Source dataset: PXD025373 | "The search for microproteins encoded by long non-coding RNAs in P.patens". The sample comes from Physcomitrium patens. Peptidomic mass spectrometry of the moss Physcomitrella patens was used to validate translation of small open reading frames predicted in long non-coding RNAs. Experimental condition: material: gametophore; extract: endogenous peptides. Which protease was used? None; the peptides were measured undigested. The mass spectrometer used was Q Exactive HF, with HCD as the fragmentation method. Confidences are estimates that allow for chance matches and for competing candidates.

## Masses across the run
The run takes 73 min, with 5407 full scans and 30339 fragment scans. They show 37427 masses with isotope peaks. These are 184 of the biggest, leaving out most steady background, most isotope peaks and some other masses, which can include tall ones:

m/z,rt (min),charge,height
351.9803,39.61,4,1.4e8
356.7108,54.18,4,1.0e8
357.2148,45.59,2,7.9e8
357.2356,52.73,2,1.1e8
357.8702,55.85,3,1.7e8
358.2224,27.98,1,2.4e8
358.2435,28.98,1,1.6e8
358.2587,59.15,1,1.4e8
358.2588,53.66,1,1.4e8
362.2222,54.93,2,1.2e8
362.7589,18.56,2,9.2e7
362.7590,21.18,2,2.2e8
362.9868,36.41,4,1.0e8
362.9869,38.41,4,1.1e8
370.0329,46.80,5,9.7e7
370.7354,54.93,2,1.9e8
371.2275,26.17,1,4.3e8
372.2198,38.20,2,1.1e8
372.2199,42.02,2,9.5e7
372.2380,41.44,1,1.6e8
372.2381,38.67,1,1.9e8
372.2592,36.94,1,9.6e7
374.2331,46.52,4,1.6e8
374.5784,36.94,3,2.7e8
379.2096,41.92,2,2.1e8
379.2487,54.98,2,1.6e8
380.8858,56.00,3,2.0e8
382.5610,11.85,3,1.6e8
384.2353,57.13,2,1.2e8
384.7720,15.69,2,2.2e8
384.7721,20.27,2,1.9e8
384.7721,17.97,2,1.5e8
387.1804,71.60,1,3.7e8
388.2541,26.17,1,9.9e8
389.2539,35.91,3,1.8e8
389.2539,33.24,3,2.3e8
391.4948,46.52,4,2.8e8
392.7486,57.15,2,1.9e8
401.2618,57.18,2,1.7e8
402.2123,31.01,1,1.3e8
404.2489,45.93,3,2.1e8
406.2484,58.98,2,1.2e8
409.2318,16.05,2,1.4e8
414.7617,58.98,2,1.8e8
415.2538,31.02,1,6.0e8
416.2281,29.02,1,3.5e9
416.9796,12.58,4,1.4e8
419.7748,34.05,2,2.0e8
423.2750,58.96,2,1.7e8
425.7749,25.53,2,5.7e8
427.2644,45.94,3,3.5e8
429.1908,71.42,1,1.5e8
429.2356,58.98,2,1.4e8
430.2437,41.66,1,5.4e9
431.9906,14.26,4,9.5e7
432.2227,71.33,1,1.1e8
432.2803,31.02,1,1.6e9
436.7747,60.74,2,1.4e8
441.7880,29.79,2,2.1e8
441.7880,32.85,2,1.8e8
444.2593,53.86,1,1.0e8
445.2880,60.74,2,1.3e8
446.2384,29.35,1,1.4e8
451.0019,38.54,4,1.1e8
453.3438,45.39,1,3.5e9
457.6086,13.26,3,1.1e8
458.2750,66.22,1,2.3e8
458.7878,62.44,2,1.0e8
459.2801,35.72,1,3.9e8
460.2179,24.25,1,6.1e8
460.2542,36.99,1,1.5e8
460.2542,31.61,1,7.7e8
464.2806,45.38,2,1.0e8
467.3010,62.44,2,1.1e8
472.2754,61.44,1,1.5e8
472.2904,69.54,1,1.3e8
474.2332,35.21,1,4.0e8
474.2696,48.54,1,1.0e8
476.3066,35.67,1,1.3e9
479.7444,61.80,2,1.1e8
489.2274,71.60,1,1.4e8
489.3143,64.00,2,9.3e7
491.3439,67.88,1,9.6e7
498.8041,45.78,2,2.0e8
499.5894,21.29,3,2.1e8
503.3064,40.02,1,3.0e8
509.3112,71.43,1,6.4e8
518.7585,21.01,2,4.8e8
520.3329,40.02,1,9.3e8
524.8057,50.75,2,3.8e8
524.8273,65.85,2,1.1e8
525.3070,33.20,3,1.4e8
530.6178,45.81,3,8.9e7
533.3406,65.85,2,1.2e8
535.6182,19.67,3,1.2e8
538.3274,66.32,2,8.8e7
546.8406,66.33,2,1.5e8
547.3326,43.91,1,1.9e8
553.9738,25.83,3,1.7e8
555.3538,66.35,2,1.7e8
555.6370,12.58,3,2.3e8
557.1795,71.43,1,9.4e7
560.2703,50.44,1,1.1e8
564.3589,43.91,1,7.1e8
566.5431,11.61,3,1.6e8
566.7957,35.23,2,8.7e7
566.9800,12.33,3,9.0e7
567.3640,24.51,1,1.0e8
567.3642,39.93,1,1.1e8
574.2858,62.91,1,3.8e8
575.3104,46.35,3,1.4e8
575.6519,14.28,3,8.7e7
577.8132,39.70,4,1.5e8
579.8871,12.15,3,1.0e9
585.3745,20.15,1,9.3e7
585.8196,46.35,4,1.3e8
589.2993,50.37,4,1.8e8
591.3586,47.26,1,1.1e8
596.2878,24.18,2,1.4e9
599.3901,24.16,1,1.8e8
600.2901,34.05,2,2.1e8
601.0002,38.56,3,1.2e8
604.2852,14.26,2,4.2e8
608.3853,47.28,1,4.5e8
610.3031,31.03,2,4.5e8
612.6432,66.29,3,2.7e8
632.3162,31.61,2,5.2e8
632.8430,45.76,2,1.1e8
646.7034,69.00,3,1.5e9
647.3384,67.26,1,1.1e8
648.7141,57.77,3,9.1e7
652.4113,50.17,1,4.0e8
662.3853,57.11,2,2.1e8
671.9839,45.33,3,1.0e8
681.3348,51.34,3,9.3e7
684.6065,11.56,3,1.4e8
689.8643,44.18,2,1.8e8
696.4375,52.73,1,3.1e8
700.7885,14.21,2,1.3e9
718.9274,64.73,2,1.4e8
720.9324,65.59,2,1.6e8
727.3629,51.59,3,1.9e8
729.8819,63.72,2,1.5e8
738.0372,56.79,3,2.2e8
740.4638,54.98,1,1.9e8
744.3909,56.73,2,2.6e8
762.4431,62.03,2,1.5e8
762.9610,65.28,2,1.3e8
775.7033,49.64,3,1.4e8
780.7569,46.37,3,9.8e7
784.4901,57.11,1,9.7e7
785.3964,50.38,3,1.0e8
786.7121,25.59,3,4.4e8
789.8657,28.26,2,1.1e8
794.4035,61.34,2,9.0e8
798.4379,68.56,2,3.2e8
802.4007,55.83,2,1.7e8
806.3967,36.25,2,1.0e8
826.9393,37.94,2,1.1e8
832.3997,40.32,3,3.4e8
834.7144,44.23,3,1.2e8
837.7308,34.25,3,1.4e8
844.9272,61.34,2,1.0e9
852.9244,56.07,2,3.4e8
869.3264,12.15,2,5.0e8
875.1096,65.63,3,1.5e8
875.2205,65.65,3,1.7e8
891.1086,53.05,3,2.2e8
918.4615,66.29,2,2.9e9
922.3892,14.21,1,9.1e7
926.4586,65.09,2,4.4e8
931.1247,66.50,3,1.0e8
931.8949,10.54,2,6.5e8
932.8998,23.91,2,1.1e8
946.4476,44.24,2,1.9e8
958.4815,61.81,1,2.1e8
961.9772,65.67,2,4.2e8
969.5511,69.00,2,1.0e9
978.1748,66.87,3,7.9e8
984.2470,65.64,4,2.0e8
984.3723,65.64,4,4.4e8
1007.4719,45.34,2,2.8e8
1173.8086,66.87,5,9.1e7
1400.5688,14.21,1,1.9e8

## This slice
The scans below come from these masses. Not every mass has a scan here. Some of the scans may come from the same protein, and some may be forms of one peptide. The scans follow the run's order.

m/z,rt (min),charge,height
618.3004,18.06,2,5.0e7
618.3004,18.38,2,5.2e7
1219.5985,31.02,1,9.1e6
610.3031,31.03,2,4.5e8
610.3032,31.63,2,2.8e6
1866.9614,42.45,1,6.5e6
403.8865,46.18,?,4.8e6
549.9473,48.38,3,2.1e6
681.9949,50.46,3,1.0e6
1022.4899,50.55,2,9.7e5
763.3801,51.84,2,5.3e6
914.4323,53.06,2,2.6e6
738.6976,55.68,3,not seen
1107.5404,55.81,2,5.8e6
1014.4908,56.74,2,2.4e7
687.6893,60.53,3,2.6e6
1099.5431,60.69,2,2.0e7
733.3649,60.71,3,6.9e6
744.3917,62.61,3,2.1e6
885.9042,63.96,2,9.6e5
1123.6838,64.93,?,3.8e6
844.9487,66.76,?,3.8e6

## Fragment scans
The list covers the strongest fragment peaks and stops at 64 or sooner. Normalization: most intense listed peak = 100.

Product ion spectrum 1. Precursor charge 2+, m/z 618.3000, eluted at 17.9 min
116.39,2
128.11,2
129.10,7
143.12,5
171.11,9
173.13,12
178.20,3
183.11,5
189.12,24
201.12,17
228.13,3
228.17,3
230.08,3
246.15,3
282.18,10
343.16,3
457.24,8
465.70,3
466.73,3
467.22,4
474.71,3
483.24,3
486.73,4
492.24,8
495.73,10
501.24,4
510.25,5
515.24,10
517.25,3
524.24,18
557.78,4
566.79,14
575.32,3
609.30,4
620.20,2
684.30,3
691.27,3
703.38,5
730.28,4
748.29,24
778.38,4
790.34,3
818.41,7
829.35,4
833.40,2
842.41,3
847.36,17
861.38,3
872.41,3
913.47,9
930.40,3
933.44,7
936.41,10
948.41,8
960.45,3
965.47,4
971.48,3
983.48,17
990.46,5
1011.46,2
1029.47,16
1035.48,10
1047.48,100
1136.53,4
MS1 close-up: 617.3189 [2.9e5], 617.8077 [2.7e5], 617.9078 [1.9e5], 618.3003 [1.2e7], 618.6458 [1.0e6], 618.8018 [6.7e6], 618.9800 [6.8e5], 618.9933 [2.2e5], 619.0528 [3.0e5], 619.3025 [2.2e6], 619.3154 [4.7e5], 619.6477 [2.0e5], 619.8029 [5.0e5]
Marked peaks:
y2 +LG 189.12
y3 +G 246.15
y10 936.41
y11 +V 1035.48
y12 +T 1136.53
b2 +VT 201.12
b5 +VKM(+15.99) 575.32
b7 +GA 703.38
b8 +D 818.41
b9 +D 933.44
b9²⁺ 467.22
b10 +G 990.46
b10²⁺ 495.73
b11 +G 1047.48
b11²⁺ 524.24
y2-H2O 171.11
y3-H2O 228.13
y10-CH4SO 872.41
y11-CH4SO 971.48
b2-H2O 183.11
b3-H2O 282.18
b10-H2O²⁺ 486.73
b11-CH4SO 983.48
b11-H2O 1029.47
b11-H2O²⁺ 515.24
a2 173.13
prec-H2O²⁺ 609.30
int. VK 228.17
int. DGG 230.08
int. DGGL 343.16
Sequences that fit:
* VTVKM(+15.99)GADDGGLG, 99%

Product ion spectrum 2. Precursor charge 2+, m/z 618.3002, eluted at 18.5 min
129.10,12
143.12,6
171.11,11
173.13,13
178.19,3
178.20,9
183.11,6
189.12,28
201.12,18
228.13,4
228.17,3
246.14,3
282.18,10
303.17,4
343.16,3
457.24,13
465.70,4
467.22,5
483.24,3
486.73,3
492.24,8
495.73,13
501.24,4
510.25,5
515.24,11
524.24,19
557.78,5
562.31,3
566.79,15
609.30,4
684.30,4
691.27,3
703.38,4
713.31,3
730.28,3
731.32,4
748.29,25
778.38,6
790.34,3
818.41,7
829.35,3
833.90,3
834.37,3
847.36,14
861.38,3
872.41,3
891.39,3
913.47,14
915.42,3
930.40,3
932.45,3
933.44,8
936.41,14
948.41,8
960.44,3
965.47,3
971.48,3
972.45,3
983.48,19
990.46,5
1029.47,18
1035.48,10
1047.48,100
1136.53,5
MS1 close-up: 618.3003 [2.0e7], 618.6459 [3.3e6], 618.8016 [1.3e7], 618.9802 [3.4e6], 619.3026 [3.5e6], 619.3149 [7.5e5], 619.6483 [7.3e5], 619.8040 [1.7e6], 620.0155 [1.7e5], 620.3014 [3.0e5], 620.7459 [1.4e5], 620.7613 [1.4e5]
Same precursor as scan 1. The peaks in common include scan 1's b10²⁺, b11, b11²⁺, y2, y3, y10, y11 and y12.
Marked peaks:
y2 +LG 189.12
y3 +G 246.14
y4 +G 303.17
y10 936.41
y11 +V 1035.48
y12 +T 1136.53
b2 +VT 201.12
b7 703.38
b8 +D 818.41
b9 +D 933.44
b9²⁺ 467.22
b10 +G 990.46
b10²⁺ 495.73
b11 +G 1047.48
b11²⁺ 524.24
y2-H2O 171.11
y3-H2O 228.13
y10-CH4SO 872.41
y11-CH4SO 971.48
b2-H2O 183.11
b3-H2O 282.18
b9-H2O 915.42
b10-H2O 972.45
b10-H2O²⁺ 486.73
b11-CH4SO 983.48
b11-H2O 1029.47
b11-H2O²⁺ 515.24
a2 173.13
prec-H2O²⁺ 609.30
int. VK 228.17
int. DGGL 343.16
Sequences that fit:
* VTVKM(+15.99)GADDGGLG, 99%

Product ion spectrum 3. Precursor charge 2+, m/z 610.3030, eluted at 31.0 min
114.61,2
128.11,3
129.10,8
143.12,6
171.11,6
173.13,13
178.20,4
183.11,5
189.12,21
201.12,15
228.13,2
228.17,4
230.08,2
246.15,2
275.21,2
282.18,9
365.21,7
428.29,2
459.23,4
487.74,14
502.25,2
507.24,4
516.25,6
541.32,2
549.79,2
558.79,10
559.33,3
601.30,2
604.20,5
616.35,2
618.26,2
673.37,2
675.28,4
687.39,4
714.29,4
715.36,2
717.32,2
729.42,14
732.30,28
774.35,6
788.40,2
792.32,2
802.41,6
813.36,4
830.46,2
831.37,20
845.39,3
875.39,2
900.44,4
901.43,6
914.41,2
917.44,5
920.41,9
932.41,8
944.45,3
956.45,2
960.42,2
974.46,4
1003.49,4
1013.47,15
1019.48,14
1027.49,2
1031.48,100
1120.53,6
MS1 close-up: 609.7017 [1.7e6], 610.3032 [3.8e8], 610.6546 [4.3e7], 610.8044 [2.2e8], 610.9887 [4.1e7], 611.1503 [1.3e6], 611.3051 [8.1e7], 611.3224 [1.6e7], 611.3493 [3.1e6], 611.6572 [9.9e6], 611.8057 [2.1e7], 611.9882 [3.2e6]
Relative to scan 1, this peptide measures about 15.99 Da lighter. The peaks in common include that scan's b2, y2 and y3. Moved by the same mass, divided by the ion's charge: that scan's b5 to 559.33, b7 to 687.39, b8 to 802.41, b9 to 917.44, b9²⁺ to 459.23.
Marked peaks:
y2 +LG 189.12
y3 +G 246.15
y9 792.32
y10 +K 920.41
y11 +V 1019.48
y12 +T 1120.53
b2 +VT 201.12
b4 +VK 428.29
b5 +M 559.33
b6 +G 616.35
b7 +A 687.39
b8 +D 802.41
b9 +D 917.44
b9²⁺ 459.23
b10 +G 974.46
b10²⁺ 487.74
b11 +G 1031.48
b11²⁺ 516.25
y2-H2O 171.11
y3-H2O 228.13
b2-H2O 183.11
b3-H2O 282.18
b5-H2O 541.32
b10-H2O 956.45
b11-H2O 1013.47
b11-H2O²⁺ 507.24
a2 173.13
a11 1003.49
prec-H2O²⁺ 601.30
int. VK 228.17
int. DGG 230.08
Sequences that fit:
* VTVKMGADDGGLG, 99%

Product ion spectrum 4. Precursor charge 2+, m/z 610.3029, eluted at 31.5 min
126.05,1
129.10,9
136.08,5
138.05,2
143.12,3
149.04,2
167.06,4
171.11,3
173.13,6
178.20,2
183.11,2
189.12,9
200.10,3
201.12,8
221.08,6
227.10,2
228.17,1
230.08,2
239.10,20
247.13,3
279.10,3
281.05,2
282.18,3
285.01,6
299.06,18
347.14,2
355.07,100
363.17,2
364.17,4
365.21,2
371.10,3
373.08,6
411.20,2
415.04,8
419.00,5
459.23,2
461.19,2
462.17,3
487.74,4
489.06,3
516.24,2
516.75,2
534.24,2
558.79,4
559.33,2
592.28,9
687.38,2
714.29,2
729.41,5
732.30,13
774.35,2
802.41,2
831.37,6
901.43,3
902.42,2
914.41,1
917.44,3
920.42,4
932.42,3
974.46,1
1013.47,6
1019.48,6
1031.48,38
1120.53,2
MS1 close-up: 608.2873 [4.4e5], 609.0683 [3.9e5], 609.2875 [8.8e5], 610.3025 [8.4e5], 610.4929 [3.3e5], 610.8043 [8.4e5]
Same precursor as scan 3 and at about the same time. Recurring here: that scan's b10, b10²⁺, b11, b11²⁺, y2, y10, y11 and y12.
Marked peaks:
y2 +LG 189.12
y10 920.42
y11 +V 1019.48
y12 +T 1120.53
b2 +VT 201.12
b5 +VKM 559.33
b7 +GA 687.38
b8 +D 802.41
b9 +D 917.44
b9²⁺ 459.23
b10 +G 974.46
b10²⁺ 487.74
b11 +G 1031.48
b11²⁺ 516.24
y2-H2O 171.11
b2-H2O 183.11
b3-H2O 282.18
b11-H2O 1013.47
a2 173.13
int. DGG 230.08
b11²⁺ M+1 516.75
Sequences that fit:
* VTVKMGADDGGLG, 99%

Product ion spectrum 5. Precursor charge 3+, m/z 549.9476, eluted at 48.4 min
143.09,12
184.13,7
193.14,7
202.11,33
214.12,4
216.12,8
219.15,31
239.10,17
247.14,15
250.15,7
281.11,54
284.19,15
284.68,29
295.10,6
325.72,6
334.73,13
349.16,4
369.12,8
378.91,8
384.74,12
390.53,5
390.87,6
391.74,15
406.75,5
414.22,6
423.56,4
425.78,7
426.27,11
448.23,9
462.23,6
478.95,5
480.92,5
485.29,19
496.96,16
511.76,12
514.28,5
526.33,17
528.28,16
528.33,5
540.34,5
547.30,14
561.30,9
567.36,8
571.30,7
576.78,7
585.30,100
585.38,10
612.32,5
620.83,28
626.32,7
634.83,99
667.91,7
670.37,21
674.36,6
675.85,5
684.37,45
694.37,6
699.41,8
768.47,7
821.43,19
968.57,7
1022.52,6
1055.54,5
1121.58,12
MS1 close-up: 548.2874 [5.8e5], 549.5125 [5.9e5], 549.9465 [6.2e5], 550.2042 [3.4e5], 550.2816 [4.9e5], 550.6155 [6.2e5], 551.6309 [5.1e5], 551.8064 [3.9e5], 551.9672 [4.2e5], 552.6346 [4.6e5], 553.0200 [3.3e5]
Marked peaks:
y2 +FD 281.11
b2 +FV 247.14
b6 674.36
b7 +F 821.43
b9 +PH 1055.54
b9²⁺ 528.28
b10²⁺ +N 585.30
b11²⁺ +V 634.83
b12²⁺ +V 684.37
b10-NH3²⁺ 576.78
b11-NH3²⁺ 626.32
b12-NH3²⁺ 675.85
a2 219.15
int. VN 214.12
int. PHN 349.16
int. PHNV 448.23
int. PHNVV 547.30
int. PHNVVF 694.37
Sequences that fit:
* FVNNKAFPHNVVFD, 99%

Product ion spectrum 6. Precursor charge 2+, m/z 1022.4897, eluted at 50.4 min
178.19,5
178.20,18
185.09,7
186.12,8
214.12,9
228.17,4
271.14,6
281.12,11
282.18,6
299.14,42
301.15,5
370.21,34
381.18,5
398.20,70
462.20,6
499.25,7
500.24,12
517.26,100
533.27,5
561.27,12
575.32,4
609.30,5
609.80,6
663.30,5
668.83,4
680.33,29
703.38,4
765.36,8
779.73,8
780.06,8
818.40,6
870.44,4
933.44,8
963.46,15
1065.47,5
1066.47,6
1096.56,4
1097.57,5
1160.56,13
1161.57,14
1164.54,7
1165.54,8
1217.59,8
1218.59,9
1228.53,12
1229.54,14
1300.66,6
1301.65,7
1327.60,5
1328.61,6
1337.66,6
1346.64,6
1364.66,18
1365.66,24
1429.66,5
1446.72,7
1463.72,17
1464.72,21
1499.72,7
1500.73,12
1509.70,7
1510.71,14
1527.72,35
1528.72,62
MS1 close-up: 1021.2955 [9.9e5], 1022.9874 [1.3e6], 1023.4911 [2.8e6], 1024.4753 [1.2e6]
Relative to scan 2, this peptide measures about 808.38 Da heavier. The peaks in common include that scan's b7, b8 and b9.
Marked peaks:
y5 517.26
y6 +Y 680.33
b5 575.32
b7 +GA 703.38
b8 +D 818.40
b9 +D 933.44
b12 +GGL 1160.56
b13 +G 1217.59
b13²⁺ 609.30
b14 +F 1364.66
b15 +Y 1527.72
y5-H2O 499.25
y5-NH3 500.24
y6-NH3 663.30
b3-H2O 282.18
b12-CH4SO 1096.56
b14-CH4SO 1300.66
b14-H2O 1346.64
b15-CH4SO 1463.72
b15-H2O 1509.70
a15 1499.72
int. PSN-H2O 281.12
int. PSN 299.14
int. SNV 301.15
int. PSNV 398.20
int. YPSN 462.20
b13²⁺ M+1 609.80
b12-CH4SO M+1 1097.57
b12 M+1 1161.57
b13 M+1 1218.59
b14-CH4SO M+1 1301.65
b14 M+1 1365.66
b15-CH4SO M+1 1464.72
a15 M+1 1500.73
b15 M+1 1528.72
Sequences that fit:
* VTVKM(+15.99)GADDGGLGFYPSNVT, 90%

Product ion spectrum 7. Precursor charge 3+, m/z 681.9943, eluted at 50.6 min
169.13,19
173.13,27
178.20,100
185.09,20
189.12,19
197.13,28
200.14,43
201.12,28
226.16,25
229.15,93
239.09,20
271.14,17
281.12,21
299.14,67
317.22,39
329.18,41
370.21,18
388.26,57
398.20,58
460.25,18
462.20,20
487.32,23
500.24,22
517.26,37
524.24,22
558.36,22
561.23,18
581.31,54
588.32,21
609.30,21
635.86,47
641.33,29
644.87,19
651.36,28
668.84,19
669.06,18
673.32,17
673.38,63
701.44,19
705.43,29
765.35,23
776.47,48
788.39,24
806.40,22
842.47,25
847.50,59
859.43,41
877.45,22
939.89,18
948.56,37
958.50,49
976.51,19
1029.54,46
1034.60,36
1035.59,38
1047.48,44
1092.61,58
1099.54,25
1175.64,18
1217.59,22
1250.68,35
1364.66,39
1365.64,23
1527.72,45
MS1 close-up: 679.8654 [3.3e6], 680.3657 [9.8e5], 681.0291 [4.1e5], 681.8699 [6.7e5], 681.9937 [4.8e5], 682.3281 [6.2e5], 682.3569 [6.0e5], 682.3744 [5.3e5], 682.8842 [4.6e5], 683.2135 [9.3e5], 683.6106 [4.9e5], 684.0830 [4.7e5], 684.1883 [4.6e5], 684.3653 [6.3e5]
The same neutral mass as scan 6, at another charge and at about the same time. Recurring here: that scan's b13, b13²⁺, b14, b15 and y5.
Marked peaks:
y5 517.26
b2 +VT 201.12
b11 1047.48
b11²⁺ 524.24
b13 +LG 1217.59
b13²⁺ 609.30
b14 +F 1364.66
b15 +Y 1527.72
y5-NH3 500.24
a2 173.13
Sequences that fit:
* VTVKM(+15.99)GADDGGLGFYPSNVT, 90%
Likely co-fragmented peptide: LGTGSTAAFAVAKIG, charge 2, m/z 682.38; its peaks: y2 189.12, y3 317.22, b4 329.18, y4 388.26, y5 487.32, y6 558.36, y7 705.43, y8 776.47, b9 806.40, y9 847.50, y10 948.56, b11 976.51, y12 1092.61, b13 1175.64, y14 1250.68

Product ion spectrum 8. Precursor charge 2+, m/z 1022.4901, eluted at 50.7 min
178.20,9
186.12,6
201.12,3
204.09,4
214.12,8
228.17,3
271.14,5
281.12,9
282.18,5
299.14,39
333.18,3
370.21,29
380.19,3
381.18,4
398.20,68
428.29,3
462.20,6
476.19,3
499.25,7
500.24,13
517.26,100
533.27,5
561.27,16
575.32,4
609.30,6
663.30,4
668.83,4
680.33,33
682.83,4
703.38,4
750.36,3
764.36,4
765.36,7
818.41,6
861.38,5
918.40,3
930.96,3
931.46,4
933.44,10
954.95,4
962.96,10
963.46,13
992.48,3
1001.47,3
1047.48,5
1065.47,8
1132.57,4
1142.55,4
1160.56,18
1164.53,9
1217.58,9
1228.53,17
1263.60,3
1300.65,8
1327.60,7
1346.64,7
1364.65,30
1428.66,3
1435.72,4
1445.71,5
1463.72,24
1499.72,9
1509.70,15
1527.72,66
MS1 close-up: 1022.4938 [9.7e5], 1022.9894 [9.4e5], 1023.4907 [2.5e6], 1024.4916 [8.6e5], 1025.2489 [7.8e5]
The same precursor as scan 6 and at about the same time. Recurring here: that scan's b9, b12, b13, b13²⁺, b14, b15, y5 and y6.
Marked peaks:
y3 +NVT 333.18
y5 +PS 517.26
y6 +Y 680.33
b2 +VT 201.12
b4 +VK 428.29
b5 +M(+15.99) 575.32
b7 +GA 703.38
b8 +D 818.41
b9 +D 933.44
b11 +GG 1047.48
b12 +L 1160.56
b13 +G 1217.58
b13²⁺ 609.30
b14 +F 1364.65
b14²⁺ 682.83
b15 +Y 1527.72
b15²⁺ 764.36
b19²⁺ 962.96
y5-H2O 499.25
y5-NH3 500.24
y6-NH3 663.30
b3-H2O 282.18
b12-H2O 1142.55
b14-CH4SO 1300.65
b14-H2O 1346.64
b15-CH4SO 1463.72
b15-H2O 1509.70
a12 1132.57
a15 1499.72
int. NV-CO 186.12
int. NV 214.12
int. VK 228.17
int. PSN-H2O 281.12
int. PSN 299.14
int. PSNV 398.20
int. YPSN 462.20
b19²⁺ M+1 963.46
Sequences that fit:
* VTVKM(+15.99)GADDGGLGFYPSNVT, 99%

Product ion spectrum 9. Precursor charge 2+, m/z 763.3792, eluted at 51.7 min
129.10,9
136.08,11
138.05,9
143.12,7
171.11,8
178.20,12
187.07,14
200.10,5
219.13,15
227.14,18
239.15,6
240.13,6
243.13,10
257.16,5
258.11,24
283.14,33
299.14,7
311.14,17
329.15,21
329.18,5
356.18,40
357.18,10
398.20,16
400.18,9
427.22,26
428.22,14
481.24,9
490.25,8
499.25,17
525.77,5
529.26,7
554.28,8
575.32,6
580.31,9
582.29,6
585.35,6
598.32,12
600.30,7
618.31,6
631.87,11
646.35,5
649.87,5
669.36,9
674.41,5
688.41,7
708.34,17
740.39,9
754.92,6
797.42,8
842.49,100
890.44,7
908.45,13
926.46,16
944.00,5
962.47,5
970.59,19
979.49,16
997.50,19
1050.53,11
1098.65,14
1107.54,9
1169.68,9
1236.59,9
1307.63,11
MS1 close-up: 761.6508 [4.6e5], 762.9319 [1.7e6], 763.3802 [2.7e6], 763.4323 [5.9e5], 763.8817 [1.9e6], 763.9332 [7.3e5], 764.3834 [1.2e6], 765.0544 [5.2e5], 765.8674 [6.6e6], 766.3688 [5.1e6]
Marked peaks:
y2 +VT 219.13
y7 618.31
b2 +FY 311.14
b6 708.34
b8 +TV 908.45
b9 +A 979.49
b10 +A 1050.53
b11 +G 1107.54
b12 +E 1236.59
b13 +A 1307.63
y6-H2O 529.26
y7-H2O 600.30
b8-H2O 890.44
b9-NH3 962.47
a2 283.14
int. AAG 200.10
int. AGE 258.11
int. PSN 299.14
int. AAGE 329.15
int. PSNV 398.20
int. PSNVT 499.25
int. PSNVTV 598.32
imm Y 136.08
Sequences that fit:
* FYPSNVTVAAGEAVT, 99%

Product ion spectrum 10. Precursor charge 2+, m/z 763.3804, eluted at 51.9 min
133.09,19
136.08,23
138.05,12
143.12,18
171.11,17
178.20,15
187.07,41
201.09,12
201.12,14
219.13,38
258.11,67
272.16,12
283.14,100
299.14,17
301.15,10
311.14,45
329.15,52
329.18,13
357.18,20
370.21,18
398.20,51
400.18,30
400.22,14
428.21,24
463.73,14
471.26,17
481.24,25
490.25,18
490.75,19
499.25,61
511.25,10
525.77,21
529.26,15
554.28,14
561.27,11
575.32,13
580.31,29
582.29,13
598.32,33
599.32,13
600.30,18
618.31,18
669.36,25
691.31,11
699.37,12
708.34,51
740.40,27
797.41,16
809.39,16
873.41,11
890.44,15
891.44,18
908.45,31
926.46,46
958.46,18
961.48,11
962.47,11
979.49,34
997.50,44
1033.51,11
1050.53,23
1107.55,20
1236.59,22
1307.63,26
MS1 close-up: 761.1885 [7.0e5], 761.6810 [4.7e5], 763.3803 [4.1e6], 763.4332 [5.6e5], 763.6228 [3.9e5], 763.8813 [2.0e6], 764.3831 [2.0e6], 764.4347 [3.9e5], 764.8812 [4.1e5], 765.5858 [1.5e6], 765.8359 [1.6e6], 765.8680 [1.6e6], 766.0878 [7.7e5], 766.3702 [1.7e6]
Same precursor as scan 9 and at about the same time. Recurring here: that scan's b8, b9, b10, b11, b12, b13, y2 and y7.
Marked peaks:
y2 +VT 219.13
y7 618.31
b2 +FY 311.14
b6 708.34
b7 +T 809.39
b8 +V 908.45
b9 +A 979.49
b10 +A 1050.53
b11 +G 1107.55
b12 +E 1236.59
b13 +A 1307.63
y2-H2O 201.12
y3-H2O 272.16
y6-H2O 529.26
y7-H2O 600.30
y8-H2O 699.37
b6-NH3 691.31
b8-H2O 890.44
b9-H2O 961.48
b10-NH3 1033.51
a2 283.14
int. AGE 258.11
int. PSN 299.14
int. SNV 301.15
int. AAGE 329.15
int. GEAV 357.18
int. PSNV 398.20
int. PSNVT 499.25
int. PSNVTV 598.32
imm Y 136.08
Sequences that fit:
* FYPSNVTVAAGEAVT, 99%

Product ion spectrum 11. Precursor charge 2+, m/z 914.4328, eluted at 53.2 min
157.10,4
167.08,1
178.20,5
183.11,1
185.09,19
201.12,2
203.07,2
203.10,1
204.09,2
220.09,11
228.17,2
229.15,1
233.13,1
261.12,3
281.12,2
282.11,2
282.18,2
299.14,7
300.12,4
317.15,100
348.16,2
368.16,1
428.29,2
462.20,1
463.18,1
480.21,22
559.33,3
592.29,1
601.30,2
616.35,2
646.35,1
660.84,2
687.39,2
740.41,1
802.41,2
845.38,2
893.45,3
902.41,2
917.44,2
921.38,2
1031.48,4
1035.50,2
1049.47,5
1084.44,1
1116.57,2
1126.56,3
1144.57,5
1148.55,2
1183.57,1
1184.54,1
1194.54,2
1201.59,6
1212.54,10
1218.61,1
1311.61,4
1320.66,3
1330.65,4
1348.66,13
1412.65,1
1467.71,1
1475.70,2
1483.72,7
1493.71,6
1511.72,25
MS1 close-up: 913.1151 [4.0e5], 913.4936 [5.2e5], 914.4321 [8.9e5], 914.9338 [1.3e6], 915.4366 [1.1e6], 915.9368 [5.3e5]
Compared with scan 3, the neutral mass is about 608.26 Da heavier. Shared peaks include scan 3's b2, b4, b5, b6, b7, b8, b9 and b11.
Marked peaks:
y2 +SN 220.09
y3 +P 317.15
y4 +Y 480.21
b2 +VT 201.12
b4 +VK 428.29
b5 +M 559.33
b6 +G 616.35
b7 +A 687.39
b8 +D 802.41
b9 +D 917.44
b11 +GG 1031.48
b12 +L 1144.57
b13 +G 1201.59
b13²⁺ 601.30
b14 +F 1348.66
b15 +Y 1511.72
y2-NH3 203.07
y3-H2O 299.14
y3-NH3 300.12
y4-H2O 462.20
y4-NH3 463.18
b2-H2O 183.11
b3-H2O 282.18
b12-H2O 1126.56
b13-H2O 1183.57
b13-H2O²⁺ 592.29
b14-H2O 1330.65
b15-H2O 1493.71
a12 1116.57
a14 1320.66
a15 1483.72
int. PS-CO 157.10
int. PS-H2O 167.08
int. PS 185.09
int. VK 228.17
int. YP-CO 233.13
int. YP 261.12
int. YPS 348.16
int. GFY 368.16
Sequences that fit:
* VTVKMGADDGGLGFYPSN, 99%

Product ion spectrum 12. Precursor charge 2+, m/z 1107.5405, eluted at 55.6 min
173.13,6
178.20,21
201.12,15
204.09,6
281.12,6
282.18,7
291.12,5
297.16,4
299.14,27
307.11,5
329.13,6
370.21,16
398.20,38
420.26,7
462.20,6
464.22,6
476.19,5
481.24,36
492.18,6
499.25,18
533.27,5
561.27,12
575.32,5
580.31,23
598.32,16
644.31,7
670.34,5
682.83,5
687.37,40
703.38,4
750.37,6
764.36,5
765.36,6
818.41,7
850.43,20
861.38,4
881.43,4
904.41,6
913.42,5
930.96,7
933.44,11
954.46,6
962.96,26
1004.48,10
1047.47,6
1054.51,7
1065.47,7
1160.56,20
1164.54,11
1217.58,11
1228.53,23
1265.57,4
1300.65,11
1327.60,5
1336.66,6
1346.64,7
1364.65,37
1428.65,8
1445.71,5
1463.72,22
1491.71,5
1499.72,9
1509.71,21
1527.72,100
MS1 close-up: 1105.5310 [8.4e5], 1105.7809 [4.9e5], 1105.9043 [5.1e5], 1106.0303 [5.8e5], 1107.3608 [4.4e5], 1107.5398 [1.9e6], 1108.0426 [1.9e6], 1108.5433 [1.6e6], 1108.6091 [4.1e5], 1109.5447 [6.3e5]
Relative to scan 8, this peptide measures about 170.10 Da heavier. The peaks in common include that scan's b11, b12, b13, b14, b14²⁺, b15, b15²⁺ and b19²⁺. Shifted by that mass: scan 8's y5 to 687.37 (y7 here), y6 to 850.43 (y8 here).
Marked peaks:
y7 687.37
y8 +Y 850.43
y10 +GF 1054.51
b2 +VT 201.12
b5 +VKM(+15.99) 575.32
b7 +GA 703.38
b8 +D 818.41
b9 +D 933.44
b11 +GG 1047.47
b12 +L 1160.56
b13 +G 1217.58
b14 +F 1364.65
b14²⁺ 682.83
b15 +Y 1527.72
b15²⁺ 764.36
b18²⁺ +PSN 913.42
b19²⁺ +V 962.96
y7-NH3 670.34
b3-H2O 282.18
b14-CH4SO 1300.65
b14-H2O 1346.64
b15-CH4SO 1463.72
b15-H2O 1509.71
b18-H2O²⁺ 904.41
b19-NH3²⁺ 954.46
b20-H2O²⁺ 1004.48
a2 173.13
a14 1336.66
a15 1499.72
int. PSN-H2O 281.12
int. PSN 299.14
int. PSNV 398.20
int. YPSN 462.20
int. LGFY 481.24
int. PSNVT 499.25
int. PSNVTV 598.32
Sequences that fit:
* VTVKM(+15.99)GADDGGLGFYPSNVTVA, 99%

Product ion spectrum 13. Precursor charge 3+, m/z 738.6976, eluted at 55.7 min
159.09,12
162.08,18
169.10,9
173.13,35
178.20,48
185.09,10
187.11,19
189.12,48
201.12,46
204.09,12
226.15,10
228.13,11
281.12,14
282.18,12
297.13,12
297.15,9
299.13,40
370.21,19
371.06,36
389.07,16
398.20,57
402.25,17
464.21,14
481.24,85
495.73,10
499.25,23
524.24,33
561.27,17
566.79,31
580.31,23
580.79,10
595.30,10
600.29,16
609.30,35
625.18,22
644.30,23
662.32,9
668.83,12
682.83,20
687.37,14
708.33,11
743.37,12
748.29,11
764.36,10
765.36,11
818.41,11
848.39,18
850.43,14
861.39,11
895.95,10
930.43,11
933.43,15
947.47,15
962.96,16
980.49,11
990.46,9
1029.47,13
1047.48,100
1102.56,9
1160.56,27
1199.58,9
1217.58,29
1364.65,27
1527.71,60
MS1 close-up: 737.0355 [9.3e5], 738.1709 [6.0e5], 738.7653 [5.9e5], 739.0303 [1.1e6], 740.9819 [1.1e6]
Same neutral mass as scan 12, in a different charge state and at about the same time. The peaks in common include scan 12's b13, b14, b14²⁺, b15, b15²⁺, b19²⁺, y7 and y8.
Marked peaks:
y2 +VA 189.12
y7 687.37
y8 +Y 850.43
b2 +VT 201.12
b8 818.41
b9 +D 933.43
b10 +G 990.46
b10²⁺ 495.73
b11 +G 1047.48
b11²⁺ 524.24
b12 +L 1160.56
b12²⁺ 580.79
b13 +G 1217.58
b13²⁺ 609.30
b14 +F 1364.65
b14²⁺ 682.83
b15 +Y 1527.71
b15²⁺ 764.36
b19²⁺ 962.96
b3-H2O 282.18
b11-H2O 1029.47
b13-H2O 1199.58
b13-H2O²⁺ 600.29
a2 173.13
int. PS 185.09
int. GGL 228.13
int. PSN-H2O 281.12
int. PSN 299.13
int. PSNV 398.20
int. LGFY 481.24
int. PSNVT 499.25
Sequences that fit:
* VTVKM(+15.99)GADDGGLGFYPSNVTVA, 99%

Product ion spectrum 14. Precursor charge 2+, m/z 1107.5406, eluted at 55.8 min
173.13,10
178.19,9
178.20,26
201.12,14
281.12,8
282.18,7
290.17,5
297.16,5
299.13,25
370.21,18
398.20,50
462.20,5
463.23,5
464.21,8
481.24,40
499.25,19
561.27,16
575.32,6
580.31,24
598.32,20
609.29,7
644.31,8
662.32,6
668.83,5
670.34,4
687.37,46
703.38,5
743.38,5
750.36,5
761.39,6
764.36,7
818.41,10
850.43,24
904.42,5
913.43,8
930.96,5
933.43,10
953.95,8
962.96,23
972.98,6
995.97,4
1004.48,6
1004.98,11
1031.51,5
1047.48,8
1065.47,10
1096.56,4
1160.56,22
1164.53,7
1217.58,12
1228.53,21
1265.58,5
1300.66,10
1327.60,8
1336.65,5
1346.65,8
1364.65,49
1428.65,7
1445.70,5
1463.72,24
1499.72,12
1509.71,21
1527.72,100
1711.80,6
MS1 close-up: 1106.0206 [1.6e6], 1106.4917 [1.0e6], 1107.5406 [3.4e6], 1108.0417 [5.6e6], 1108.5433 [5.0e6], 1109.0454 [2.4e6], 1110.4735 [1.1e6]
Same precursor as scan 12 and at about the same time. Shared peaks include that scan's b13, b14, b15, b15²⁺, b18²⁺, b19²⁺, y7 and y8.
Marked peaks:
y3 +TVA 290.17
y7 687.37
y8 +Y 850.43
b2 +VT 201.12
b5 +VKM(+15.99) 575.32
b7 +GA 703.38
b8 +D 818.41
b9 +D 933.43
b11 +GG 1047.48
b12 +L 1160.56
b13 +G 1217.58
b13²⁺ 609.29
b14 +F 1364.65
b15 +Y 1527.72
b15²⁺ 764.36
b17 +PS 1711.80
b18²⁺ +N 913.43
b19²⁺ +V 962.96
y7-NH3 670.34
b3-H2O 282.18
b12-CH4SO 1096.56
b14-CH4SO 1300.66
b14-H2O 1346.65
b15-CH4SO 1463.72
b15-H2O 1509.71
b18-H2O²⁺ 904.42
b19-H2O²⁺ 953.95
b20-H2O²⁺ 1004.48
a2 173.13
a14 1336.65
a15 1499.72
int. PSN-H2O 281.12
int. PSN 299.13
int. PSNV 398.20
int. YPSN 462.20
int. PSNVT 499.25
int. PSNVTV 598.32
b20-H2O²⁺ M+1 1004.98
Sequences that fit:
* VTVKM(+15.99)GADDGGLGFYPSNVTVA, 99%

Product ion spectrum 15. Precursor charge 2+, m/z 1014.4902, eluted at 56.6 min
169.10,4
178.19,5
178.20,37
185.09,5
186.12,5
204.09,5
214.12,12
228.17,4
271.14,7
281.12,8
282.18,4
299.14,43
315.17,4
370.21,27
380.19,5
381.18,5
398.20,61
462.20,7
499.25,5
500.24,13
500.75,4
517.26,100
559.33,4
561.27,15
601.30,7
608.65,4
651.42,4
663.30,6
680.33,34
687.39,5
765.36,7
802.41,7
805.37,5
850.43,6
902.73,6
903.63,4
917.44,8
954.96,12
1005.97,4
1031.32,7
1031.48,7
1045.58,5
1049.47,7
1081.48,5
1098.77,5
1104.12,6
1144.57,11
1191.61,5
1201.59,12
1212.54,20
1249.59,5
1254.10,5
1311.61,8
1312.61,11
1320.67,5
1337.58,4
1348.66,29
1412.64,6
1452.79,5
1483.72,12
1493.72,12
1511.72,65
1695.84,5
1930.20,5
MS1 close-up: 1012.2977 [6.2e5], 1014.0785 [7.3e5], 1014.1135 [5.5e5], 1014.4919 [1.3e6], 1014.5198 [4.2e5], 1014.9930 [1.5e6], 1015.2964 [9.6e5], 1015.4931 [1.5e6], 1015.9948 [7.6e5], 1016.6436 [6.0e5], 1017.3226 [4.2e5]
Compared with scan 7, the neutral mass is about 16.00 Da lighter. Recurring here: that scan's y5. Moved by the same mass, divided by the ion's charge: that scan's b11 to 1031.48, b13 to 1201.59, b13²⁺ to 601.30, b14 to 1348.66, b15 to 1511.72.
Marked peaks:
y5 517.26
y6 +Y 680.33
y14 1412.64
b5 559.33
b7 +GA 687.39
b8 +D 802.41
b9 +D 917.44
b11 +GG 1031.48
b12 +L 1144.57
b13 +G 1201.59
b13²⁺ 601.30
b14 +F 1348.66
b15 +Y 1511.72
b19²⁺ 954.96
y3-H2O 315.17
y5-H2O 499.25
y5-NH3 500.24
y6-NH3 663.30
b3-H2O 282.18
b15-H2O 1493.72
a14 1320.67
a15 1483.72
prec-NH3²⁺ 1005.97
int. PS 185.09
int. NV-CO 186.12
int. NV 214.12
int. VK 228.17
int. PSN-H2O 281.12
int. PSN 299.14
int. PSNV 398.20
int. YPSN 462.20
Sequences that fit:
* VTVKMGADDGGLGFYPSNVT, 99%

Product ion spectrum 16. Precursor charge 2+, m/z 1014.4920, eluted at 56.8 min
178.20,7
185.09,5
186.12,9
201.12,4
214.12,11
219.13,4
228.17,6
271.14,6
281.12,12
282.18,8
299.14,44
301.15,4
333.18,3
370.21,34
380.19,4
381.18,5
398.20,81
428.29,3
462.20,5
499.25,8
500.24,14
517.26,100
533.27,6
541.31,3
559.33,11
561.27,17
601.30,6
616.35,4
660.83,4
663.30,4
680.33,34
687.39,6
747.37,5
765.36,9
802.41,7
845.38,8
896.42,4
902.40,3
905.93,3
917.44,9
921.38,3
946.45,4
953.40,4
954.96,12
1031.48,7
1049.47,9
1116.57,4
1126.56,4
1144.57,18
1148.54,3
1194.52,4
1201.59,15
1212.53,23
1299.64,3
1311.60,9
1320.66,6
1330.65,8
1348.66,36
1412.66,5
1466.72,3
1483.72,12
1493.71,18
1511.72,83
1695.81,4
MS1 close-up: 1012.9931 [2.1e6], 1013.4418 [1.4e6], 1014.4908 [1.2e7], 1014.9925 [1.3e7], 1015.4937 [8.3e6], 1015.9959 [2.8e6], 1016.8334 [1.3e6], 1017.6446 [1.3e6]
The same precursor as scan 15 and at about the same time. Recurring here: that scan's b12, b13, b13²⁺, b14, b15, b19²⁺, y5 and y6.
Marked peaks:
y2 +VT 219.13
y3 +N 333.18
y5 +PS 517.26
y6 +Y 680.33
b2 +VT 201.12
b4 +VK 428.29
b5 +M 559.33
b6 +G 616.35
b7 +A 687.39
b8 +D 802.41
b9 +D 917.44
b11 +GG 1031.48
b12 +L 1144.57
b13 +G 1201.59
b13²⁺ 601.30
b14 +F 1348.66
b15 +Y 1511.72
b17 +PS 1695.81
b19²⁺ +NV 954.96
y5-H2O 499.25
y5-NH3 500.24
y6-NH3 663.30
y18-NH3²⁺ 905.93
b3-H2O 282.18
b5-H2O 541.31
b12-H2O 1126.56
b14-H2O 1330.65
b15-H2O 1493.71
b18-H2O²⁺ 896.42
b19-NH3²⁺ 946.45
a12 1116.57
a14 1320.66
a15 1483.72
int. PS 185.09
int. NV-CO 186.12
int. NV 214.12
int. VK 228.17
int. PSN-H2O 281.12
int. PSN 299.14
int. SNV 301.15
int. PSNV 398.20
int. YPSN 462.20
Sequences that fit:
* VTVKMGADDGGLGFYPSNVT, 99%

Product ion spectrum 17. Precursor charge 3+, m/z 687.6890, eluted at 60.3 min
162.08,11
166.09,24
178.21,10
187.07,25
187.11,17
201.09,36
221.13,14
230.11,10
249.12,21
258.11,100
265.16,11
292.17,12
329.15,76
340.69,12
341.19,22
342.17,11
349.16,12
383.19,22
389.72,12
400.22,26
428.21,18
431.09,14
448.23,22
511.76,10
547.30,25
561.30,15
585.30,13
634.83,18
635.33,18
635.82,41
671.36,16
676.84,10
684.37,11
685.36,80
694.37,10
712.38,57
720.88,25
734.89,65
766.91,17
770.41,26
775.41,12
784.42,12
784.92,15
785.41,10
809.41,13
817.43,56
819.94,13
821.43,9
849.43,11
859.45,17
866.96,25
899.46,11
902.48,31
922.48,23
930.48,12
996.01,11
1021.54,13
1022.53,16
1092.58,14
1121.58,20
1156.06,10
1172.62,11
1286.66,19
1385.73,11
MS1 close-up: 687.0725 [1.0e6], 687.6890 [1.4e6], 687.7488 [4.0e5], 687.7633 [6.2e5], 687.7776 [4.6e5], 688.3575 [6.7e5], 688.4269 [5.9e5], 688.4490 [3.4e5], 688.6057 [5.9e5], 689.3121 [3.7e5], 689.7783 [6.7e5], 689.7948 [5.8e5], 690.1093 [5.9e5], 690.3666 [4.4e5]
Marked peaks:
y1 +F 166.09
y2 +V 265.16
y6 712.38
y7 +F 859.45
y8 +A 930.48
y10 +NK 1172.62
y11 +N 1286.66
y12 +V 1385.73
y13²⁺ +F 766.91
y14²⁺ +T 817.43
y15²⁺ +V 866.96
y16²⁺ +A 902.48
b3 +AGE 258.11
b4 +A 329.15
b5 +V 428.21
b16²⁺ 849.43
a3 230.11
a5 400.22
int. PHN 349.16
int. PHNV 448.23
int. PHNVV 547.30
Sequences that fit:
* AGEAVTFVNNKAFPHNVVF, 99%

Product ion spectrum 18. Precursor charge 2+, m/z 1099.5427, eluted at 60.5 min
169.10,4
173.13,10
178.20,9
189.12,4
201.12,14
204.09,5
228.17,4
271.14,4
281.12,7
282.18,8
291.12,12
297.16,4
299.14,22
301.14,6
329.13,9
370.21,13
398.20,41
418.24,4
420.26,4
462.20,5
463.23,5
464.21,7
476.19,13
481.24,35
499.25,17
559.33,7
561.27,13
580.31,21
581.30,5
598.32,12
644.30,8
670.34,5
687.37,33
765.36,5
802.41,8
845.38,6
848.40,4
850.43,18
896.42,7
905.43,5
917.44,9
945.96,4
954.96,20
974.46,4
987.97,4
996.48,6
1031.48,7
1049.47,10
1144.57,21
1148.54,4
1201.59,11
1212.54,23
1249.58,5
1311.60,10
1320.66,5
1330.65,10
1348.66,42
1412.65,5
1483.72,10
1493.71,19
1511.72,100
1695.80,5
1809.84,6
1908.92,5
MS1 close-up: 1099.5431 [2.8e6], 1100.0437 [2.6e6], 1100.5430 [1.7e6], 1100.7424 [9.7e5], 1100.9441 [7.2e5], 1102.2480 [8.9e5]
Compared with scan 12, the neutral mass is about 16.00 Da lighter. Recurring here: scan 12's b2, y7 and y8. Shifted by that mass: that scan's b5 to 559.33, b8 to 802.41, b9 to 917.44, b11 to 1031.48, b12 to 1144.57.
Marked peaks:
y2 +VA 189.12
y7 687.37
y8 +Y 850.43
b2 +VT 201.12
b5 +VKM 559.33
b8 +GAD 802.41
b9 +D 917.44
b10 +G 974.46
b11 +G 1031.48
b12 +L 1144.57
b13 +G 1201.59
b14 +F 1348.66
b15 +Y 1511.72
b17 +PS 1695.80
b18 +N 1809.84
b18²⁺ 905.43
b19 +V 1908.92
b19²⁺ 954.96
y7-NH3 670.34
b3-H2O 282.18
b14-H2O 1330.65
b15-H2O 1493.71
b18-H2O²⁺ 896.42
b19-H2O²⁺ 945.96
b20-H2O²⁺ 996.48
a2 173.13
a14 1320.66
a15 1483.72
int. VK 228.17
int. PSN-H2O 281.12
int. PSN 299.14
int. PSNV 398.20
int. YPSN 462.20
int. LGFY 481.24
int. PSNVT 499.25
int. PSNVTV 598.32
Sequences that fit:
* VTVKMGADDGGLGFYPSNVTVA, 90%
* VTVKMGDADGGLGFYPSNVTVA, 5%

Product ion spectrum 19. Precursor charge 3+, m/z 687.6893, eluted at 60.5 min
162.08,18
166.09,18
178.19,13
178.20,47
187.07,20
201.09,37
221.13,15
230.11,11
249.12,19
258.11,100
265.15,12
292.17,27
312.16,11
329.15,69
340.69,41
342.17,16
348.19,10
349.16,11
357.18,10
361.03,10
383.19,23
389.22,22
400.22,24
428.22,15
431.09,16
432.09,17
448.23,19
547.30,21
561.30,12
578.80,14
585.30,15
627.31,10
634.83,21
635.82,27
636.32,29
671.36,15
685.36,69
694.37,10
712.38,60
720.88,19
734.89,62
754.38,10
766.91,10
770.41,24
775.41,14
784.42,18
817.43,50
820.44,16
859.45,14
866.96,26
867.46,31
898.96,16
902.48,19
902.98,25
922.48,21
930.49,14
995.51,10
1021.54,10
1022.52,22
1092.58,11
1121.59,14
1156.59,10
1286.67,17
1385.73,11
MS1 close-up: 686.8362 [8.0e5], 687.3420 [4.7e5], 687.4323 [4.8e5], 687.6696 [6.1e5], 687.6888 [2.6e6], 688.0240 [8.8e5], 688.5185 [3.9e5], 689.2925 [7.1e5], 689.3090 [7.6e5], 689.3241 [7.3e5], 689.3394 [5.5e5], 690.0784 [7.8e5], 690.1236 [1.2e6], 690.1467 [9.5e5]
Same precursor as scan 17 and at about the same time. The peaks in common include that scan's y7, y8, y11, y12, y13²⁺, y14²⁺, y15²⁺ and y16²⁺.
Marked peaks:
y1 +F 166.09
y2 +V 265.15
y6 712.38
y7 +F 859.45
y8 +A 930.49
y11 +NNK 1286.67
y12 +V 1385.73
y13²⁺ +F 766.91
y14²⁺ +T 817.43
y15²⁺ +V 866.96
y16²⁺ +A 902.48
y18²⁺ +GE 995.51
b3 +AGE 258.11
b4 +A 329.15
b5 +V 428.22
b8 +TFV 775.41
b17²⁺ 898.96
a3 230.11
a5 400.22
int. VTF 348.19
int. PHN 349.16
int. GEAV 357.18
int. PHNV 448.23
int. PHNVV 547.30
y15²⁺ M+1 867.46
y16²⁺ M+1 902.98
Sequences that fit:
* AGEAVTFVNNKAFPHNVVF, 99%

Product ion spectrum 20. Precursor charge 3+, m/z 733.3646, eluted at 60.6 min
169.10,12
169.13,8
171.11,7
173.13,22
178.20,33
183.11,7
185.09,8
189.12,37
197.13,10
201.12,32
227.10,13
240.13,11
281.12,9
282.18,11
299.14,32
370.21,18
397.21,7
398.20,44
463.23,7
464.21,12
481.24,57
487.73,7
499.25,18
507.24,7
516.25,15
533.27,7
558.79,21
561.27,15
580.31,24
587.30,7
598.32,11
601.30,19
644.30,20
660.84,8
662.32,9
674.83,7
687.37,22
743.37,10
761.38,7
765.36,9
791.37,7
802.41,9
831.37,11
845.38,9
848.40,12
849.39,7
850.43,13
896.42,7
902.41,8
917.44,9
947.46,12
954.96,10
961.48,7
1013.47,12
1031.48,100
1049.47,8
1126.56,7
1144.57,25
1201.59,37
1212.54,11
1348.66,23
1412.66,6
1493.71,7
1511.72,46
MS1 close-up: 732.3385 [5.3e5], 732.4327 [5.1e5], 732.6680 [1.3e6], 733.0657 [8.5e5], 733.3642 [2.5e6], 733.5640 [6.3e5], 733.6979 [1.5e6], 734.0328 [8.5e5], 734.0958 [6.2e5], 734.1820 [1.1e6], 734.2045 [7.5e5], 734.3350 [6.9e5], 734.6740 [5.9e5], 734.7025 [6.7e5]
Same neutral mass as scan 18, in a different charge state and at about the same time. Recurring here: that scan's b12, b13, b14, b15, b19²⁺, y2, y7 and y8.
Marked peaks:
y2 +VA 189.12
y7 687.37
y8 +Y 850.43
b2 +VT 201.12
b8 802.41
b9 +D 917.44
b10²⁺ +G 487.73
b11 +G 1031.48
b11²⁺ 516.25
b12 +L 1144.57
b13 +G 1201.59
b13²⁺ 601.30
b14 +F 1348.66
b14²⁺ 674.83
b15 +Y 1511.72
b19²⁺ 954.96
y2-H2O 171.11
b2-H2O 183.11
b3-H2O 282.18
b11-H2O 1013.47
b11-H2O²⁺ 507.24
b12-H2O 1126.56
b15-H2O 1493.71
b18-H2O²⁺ 896.42
a2 173.13
int. PS 185.09
int. PSN-H2O 281.12
int. PSN 299.14
int. PSNV 398.20
int. LGFY 481.24
int. PSNVT 499.25
int. PSNVTV 598.32
Sequences that fit:
* VTVKMGADDGGLGFYPSNVTVA, 99%

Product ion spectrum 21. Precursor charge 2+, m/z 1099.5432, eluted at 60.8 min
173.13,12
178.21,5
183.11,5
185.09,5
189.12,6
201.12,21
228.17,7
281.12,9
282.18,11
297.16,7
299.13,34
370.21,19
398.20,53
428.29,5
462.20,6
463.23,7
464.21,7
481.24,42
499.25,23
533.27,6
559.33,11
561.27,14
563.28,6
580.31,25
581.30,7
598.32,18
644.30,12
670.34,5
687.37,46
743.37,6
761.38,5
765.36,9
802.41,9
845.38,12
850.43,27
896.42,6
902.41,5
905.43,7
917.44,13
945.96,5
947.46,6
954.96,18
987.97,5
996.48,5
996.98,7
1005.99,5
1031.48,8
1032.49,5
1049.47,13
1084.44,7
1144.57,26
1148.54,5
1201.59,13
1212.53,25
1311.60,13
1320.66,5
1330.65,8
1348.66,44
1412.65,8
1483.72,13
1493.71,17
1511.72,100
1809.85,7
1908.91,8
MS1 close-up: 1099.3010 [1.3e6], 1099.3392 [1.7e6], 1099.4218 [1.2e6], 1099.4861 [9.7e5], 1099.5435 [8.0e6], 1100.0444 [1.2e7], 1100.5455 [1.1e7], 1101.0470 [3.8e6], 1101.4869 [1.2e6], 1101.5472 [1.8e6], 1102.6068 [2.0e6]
The same neutral mass as scan 20, at another charge and at about the same time. The peaks in common include that scan's b12, b13, b14, b15, b19²⁺, y2, y7 and y8.
Marked peaks:
y2 +VA 189.12
y7 687.37
y8 +Y 850.43
b2 +VT 201.12
b4 +VK 428.29
b5 +M 559.33
b8 +GAD 802.41
b9 +D 917.44
b11 +GG 1031.48
b12 +L 1144.57
b13 +G 1201.59
b14 +F 1348.66
b15 +Y 1511.72
b18 +PSN 1809.85
b18²⁺ 905.43
b19 +V 1908.91
b19²⁺ 954.96
y7-NH3 670.34
b2-H2O 183.11
b3-H2O 282.18
b14-H2O 1330.65
b15-H2O 1493.71
b18-H2O²⁺ 896.42
b19-H2O²⁺ 945.96
b20-H2O²⁺ 996.48
b20-NH3²⁺ 996.98
a2 173.13
a14 1320.66
a15 1483.72
int. PS 185.09
int. VK 228.17
int. PSN-H2O 281.12
int. PSN 299.13
int. PSNV 398.20
int. YPSN 462.20
int. LGFY 481.24
int. PSNVT 499.25
int. PSNVTV 598.32
Sequences that fit:
* VTVKMGADDGGLGFYPSNVTVA, 90%
* VTVKMGDADGGLGFYPSNVTVA, 10%

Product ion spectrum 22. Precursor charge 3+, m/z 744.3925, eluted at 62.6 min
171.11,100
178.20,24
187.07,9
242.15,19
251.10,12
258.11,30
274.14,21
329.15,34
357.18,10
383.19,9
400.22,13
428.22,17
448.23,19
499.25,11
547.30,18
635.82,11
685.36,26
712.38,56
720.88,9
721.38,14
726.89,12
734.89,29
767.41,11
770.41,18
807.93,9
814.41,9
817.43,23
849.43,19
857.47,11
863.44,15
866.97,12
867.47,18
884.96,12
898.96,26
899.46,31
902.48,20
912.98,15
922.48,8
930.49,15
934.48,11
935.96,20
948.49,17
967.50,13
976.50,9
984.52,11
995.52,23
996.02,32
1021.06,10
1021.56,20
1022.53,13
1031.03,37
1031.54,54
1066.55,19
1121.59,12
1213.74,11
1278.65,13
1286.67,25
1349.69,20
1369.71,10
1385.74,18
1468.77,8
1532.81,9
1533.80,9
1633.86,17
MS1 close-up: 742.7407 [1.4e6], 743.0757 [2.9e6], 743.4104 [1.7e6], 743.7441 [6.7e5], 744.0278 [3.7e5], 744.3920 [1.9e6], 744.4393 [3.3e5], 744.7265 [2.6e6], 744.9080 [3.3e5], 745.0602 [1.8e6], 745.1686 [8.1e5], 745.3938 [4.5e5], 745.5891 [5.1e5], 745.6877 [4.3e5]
Compared with scan 19, this peptide measures about 170.11 Da heavier. The peaks in common include scan 19's y6, y8, y11, y12, y14²⁺, y15²⁺, y16²⁺ and y18²⁺. Shifted by that mass: that scan's b3 to 428.22 (b5 here), b4 to 499.25 (b6 here).
Marked peaks:
y6 712.38
y8 +AF 930.49
y11 +NNK 1286.67
y12 +V 1385.74
y13 +F 1532.81
y14 +T 1633.86
y14²⁺ 817.43
y15²⁺ +V 866.97
y16²⁺ +A 902.48
y18²⁺ +GE 995.52
y19²⁺ +A 1031.03
y20²⁺ +A 1066.55
b2 +VA 171.11
b3 +A 242.15
b5 +GE 428.22
b6 +A 499.25
b18²⁺ 934.48
y19-NH3²⁺ 1022.53
a5 400.22
int. AGE 258.11
int. AAGE 329.15
int. GEAV 357.18
int. PHNV 448.23
int. PHNVV 547.30
y15²⁺ M+1 867.47
y18²⁺ M+1 996.02
y19²⁺ M+1 1031.54
y13 M+1 1533.80
Sequences that fit:
* VAAGEAVTFVNNKAFPHNVVF, 99%

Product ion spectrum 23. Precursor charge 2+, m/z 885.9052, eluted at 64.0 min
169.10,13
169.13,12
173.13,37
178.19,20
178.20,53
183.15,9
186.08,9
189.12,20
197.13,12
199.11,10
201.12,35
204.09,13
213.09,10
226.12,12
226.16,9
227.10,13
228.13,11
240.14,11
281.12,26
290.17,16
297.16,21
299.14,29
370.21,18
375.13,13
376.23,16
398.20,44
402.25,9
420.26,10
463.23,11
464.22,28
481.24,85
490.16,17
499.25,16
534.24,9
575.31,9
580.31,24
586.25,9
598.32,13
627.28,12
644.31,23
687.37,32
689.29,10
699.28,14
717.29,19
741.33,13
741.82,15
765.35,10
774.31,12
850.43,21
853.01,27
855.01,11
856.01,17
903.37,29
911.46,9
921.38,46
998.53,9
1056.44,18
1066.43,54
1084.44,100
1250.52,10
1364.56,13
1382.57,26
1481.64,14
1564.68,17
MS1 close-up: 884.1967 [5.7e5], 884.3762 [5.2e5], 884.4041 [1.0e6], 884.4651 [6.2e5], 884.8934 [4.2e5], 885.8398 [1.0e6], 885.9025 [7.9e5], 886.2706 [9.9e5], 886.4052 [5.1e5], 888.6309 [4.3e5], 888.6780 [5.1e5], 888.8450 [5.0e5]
Compared with scan 18, the neutral mass is about 427.27 Da lighter. Recurring here: that scan's y2, y7 and y8. Shifted by that mass: scan 18's b8 to 375.13 (b4 here), b9 to 490.16 (b5 here), b12 to 717.29 (b8 here), b13 to 774.31 (b9 here), b14 to 921.38 (b10 here).
Marked peaks:
y2 +VA 189.12
y3 +T 290.17
y7 687.37
y8 +Y 850.43
b4 375.13
b5 +D 490.16
b8 +GGL 717.29
b9 +G 774.31
b10 +F 921.38
b11 +Y 1084.44
b14 +PSN 1382.57
b15 +V 1481.64
b8-H2O 699.28
b10-H2O 903.37
b11-H2O 1066.43
b13-H2O 1250.52
b14-H2O 1364.56
b16-H2O 1564.68
a8 689.29
a11 1056.44
int. GGL 228.13
int. PSN-H2O 281.12
int. PSN 299.14
int. PSNV 398.20
int. PSNVT 499.25
int. PSNVTV 598.32
Sequences that fit:
* MGADDGGLGFYPSNVTVA, 99%

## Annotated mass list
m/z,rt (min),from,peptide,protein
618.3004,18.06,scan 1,VTVKM(+15.99)GADDGGLG,Plastocyanin (A9RDX6)
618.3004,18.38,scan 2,VTVKM(+15.99)GADDGGLG,Plastocyanin (A9RDX6)
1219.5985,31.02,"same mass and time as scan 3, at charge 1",VTVKMGADDGGLG,Plastocyanin (A9RDX6)
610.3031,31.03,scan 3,VTVKMGADDGGLG,Plastocyanin (A9RDX6)
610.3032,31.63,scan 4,VTVKMGADDGGLG,Plastocyanin (A9RDX6)
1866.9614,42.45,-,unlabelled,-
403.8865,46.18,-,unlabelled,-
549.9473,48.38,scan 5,FVNNKAFPHNVVFD,Plastocyanin (A9RDX6)
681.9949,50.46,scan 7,VTVKM(+15.99)GADDGGLGFYPSNVT,Plastocyanin (A9RDX6)
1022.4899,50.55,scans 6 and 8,VTVKM(+15.99)GADDGGLGFYPSNVT,Plastocyanin (A9RDX6)
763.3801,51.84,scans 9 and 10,FYPSNVTVAAGEAVT,Plastocyanin (A9RDX6)
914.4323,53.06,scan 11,VTVKMGADDGGLGFYPSN,Plastocyanin (A9RDX6)
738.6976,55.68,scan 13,VTVKM(+15.99)GADDGGLGFYPSNVTVA,Plastocyanin (A9RDX6)
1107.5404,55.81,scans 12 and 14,VTVKM(+15.99)GADDGGLGFYPSNVTVA,Plastocyanin (A9RDX6)
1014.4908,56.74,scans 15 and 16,VTVKMGADDGGLGFYPSNVT,Plastocyanin (A9RDX6)
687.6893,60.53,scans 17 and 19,AGEAVTFVNNKAFPHNVVF,Plastocyanin (A9RDX6)
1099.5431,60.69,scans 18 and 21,VTVKMGADDGGLGFYPSNVTVA,Plastocyanin (A9RDX6)
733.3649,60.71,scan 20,VTVKMGADDGGLGFYPSNVTVA,Plastocyanin (A9RDX6)
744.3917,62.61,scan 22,VAAGEAVTFVNNKAFPHNVVF,Plastocyanin (A9RDX6)
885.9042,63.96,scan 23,MGADDGGLGFYPSNVTVA,Plastocyanin (A9RDX6)
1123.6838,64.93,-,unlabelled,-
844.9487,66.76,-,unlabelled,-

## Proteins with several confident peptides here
- Scans 1, 2, 3, 4, 5, 6, 7, 8, 9, 10, 11, 12, 13, 14, 15, 16, 17, 18, 19, 20, 21, 22 and 23: 9 peptides of Plastocyanin (LOC112295042, A9RDX6). These scans cover residues 70-111 of its 166 residues.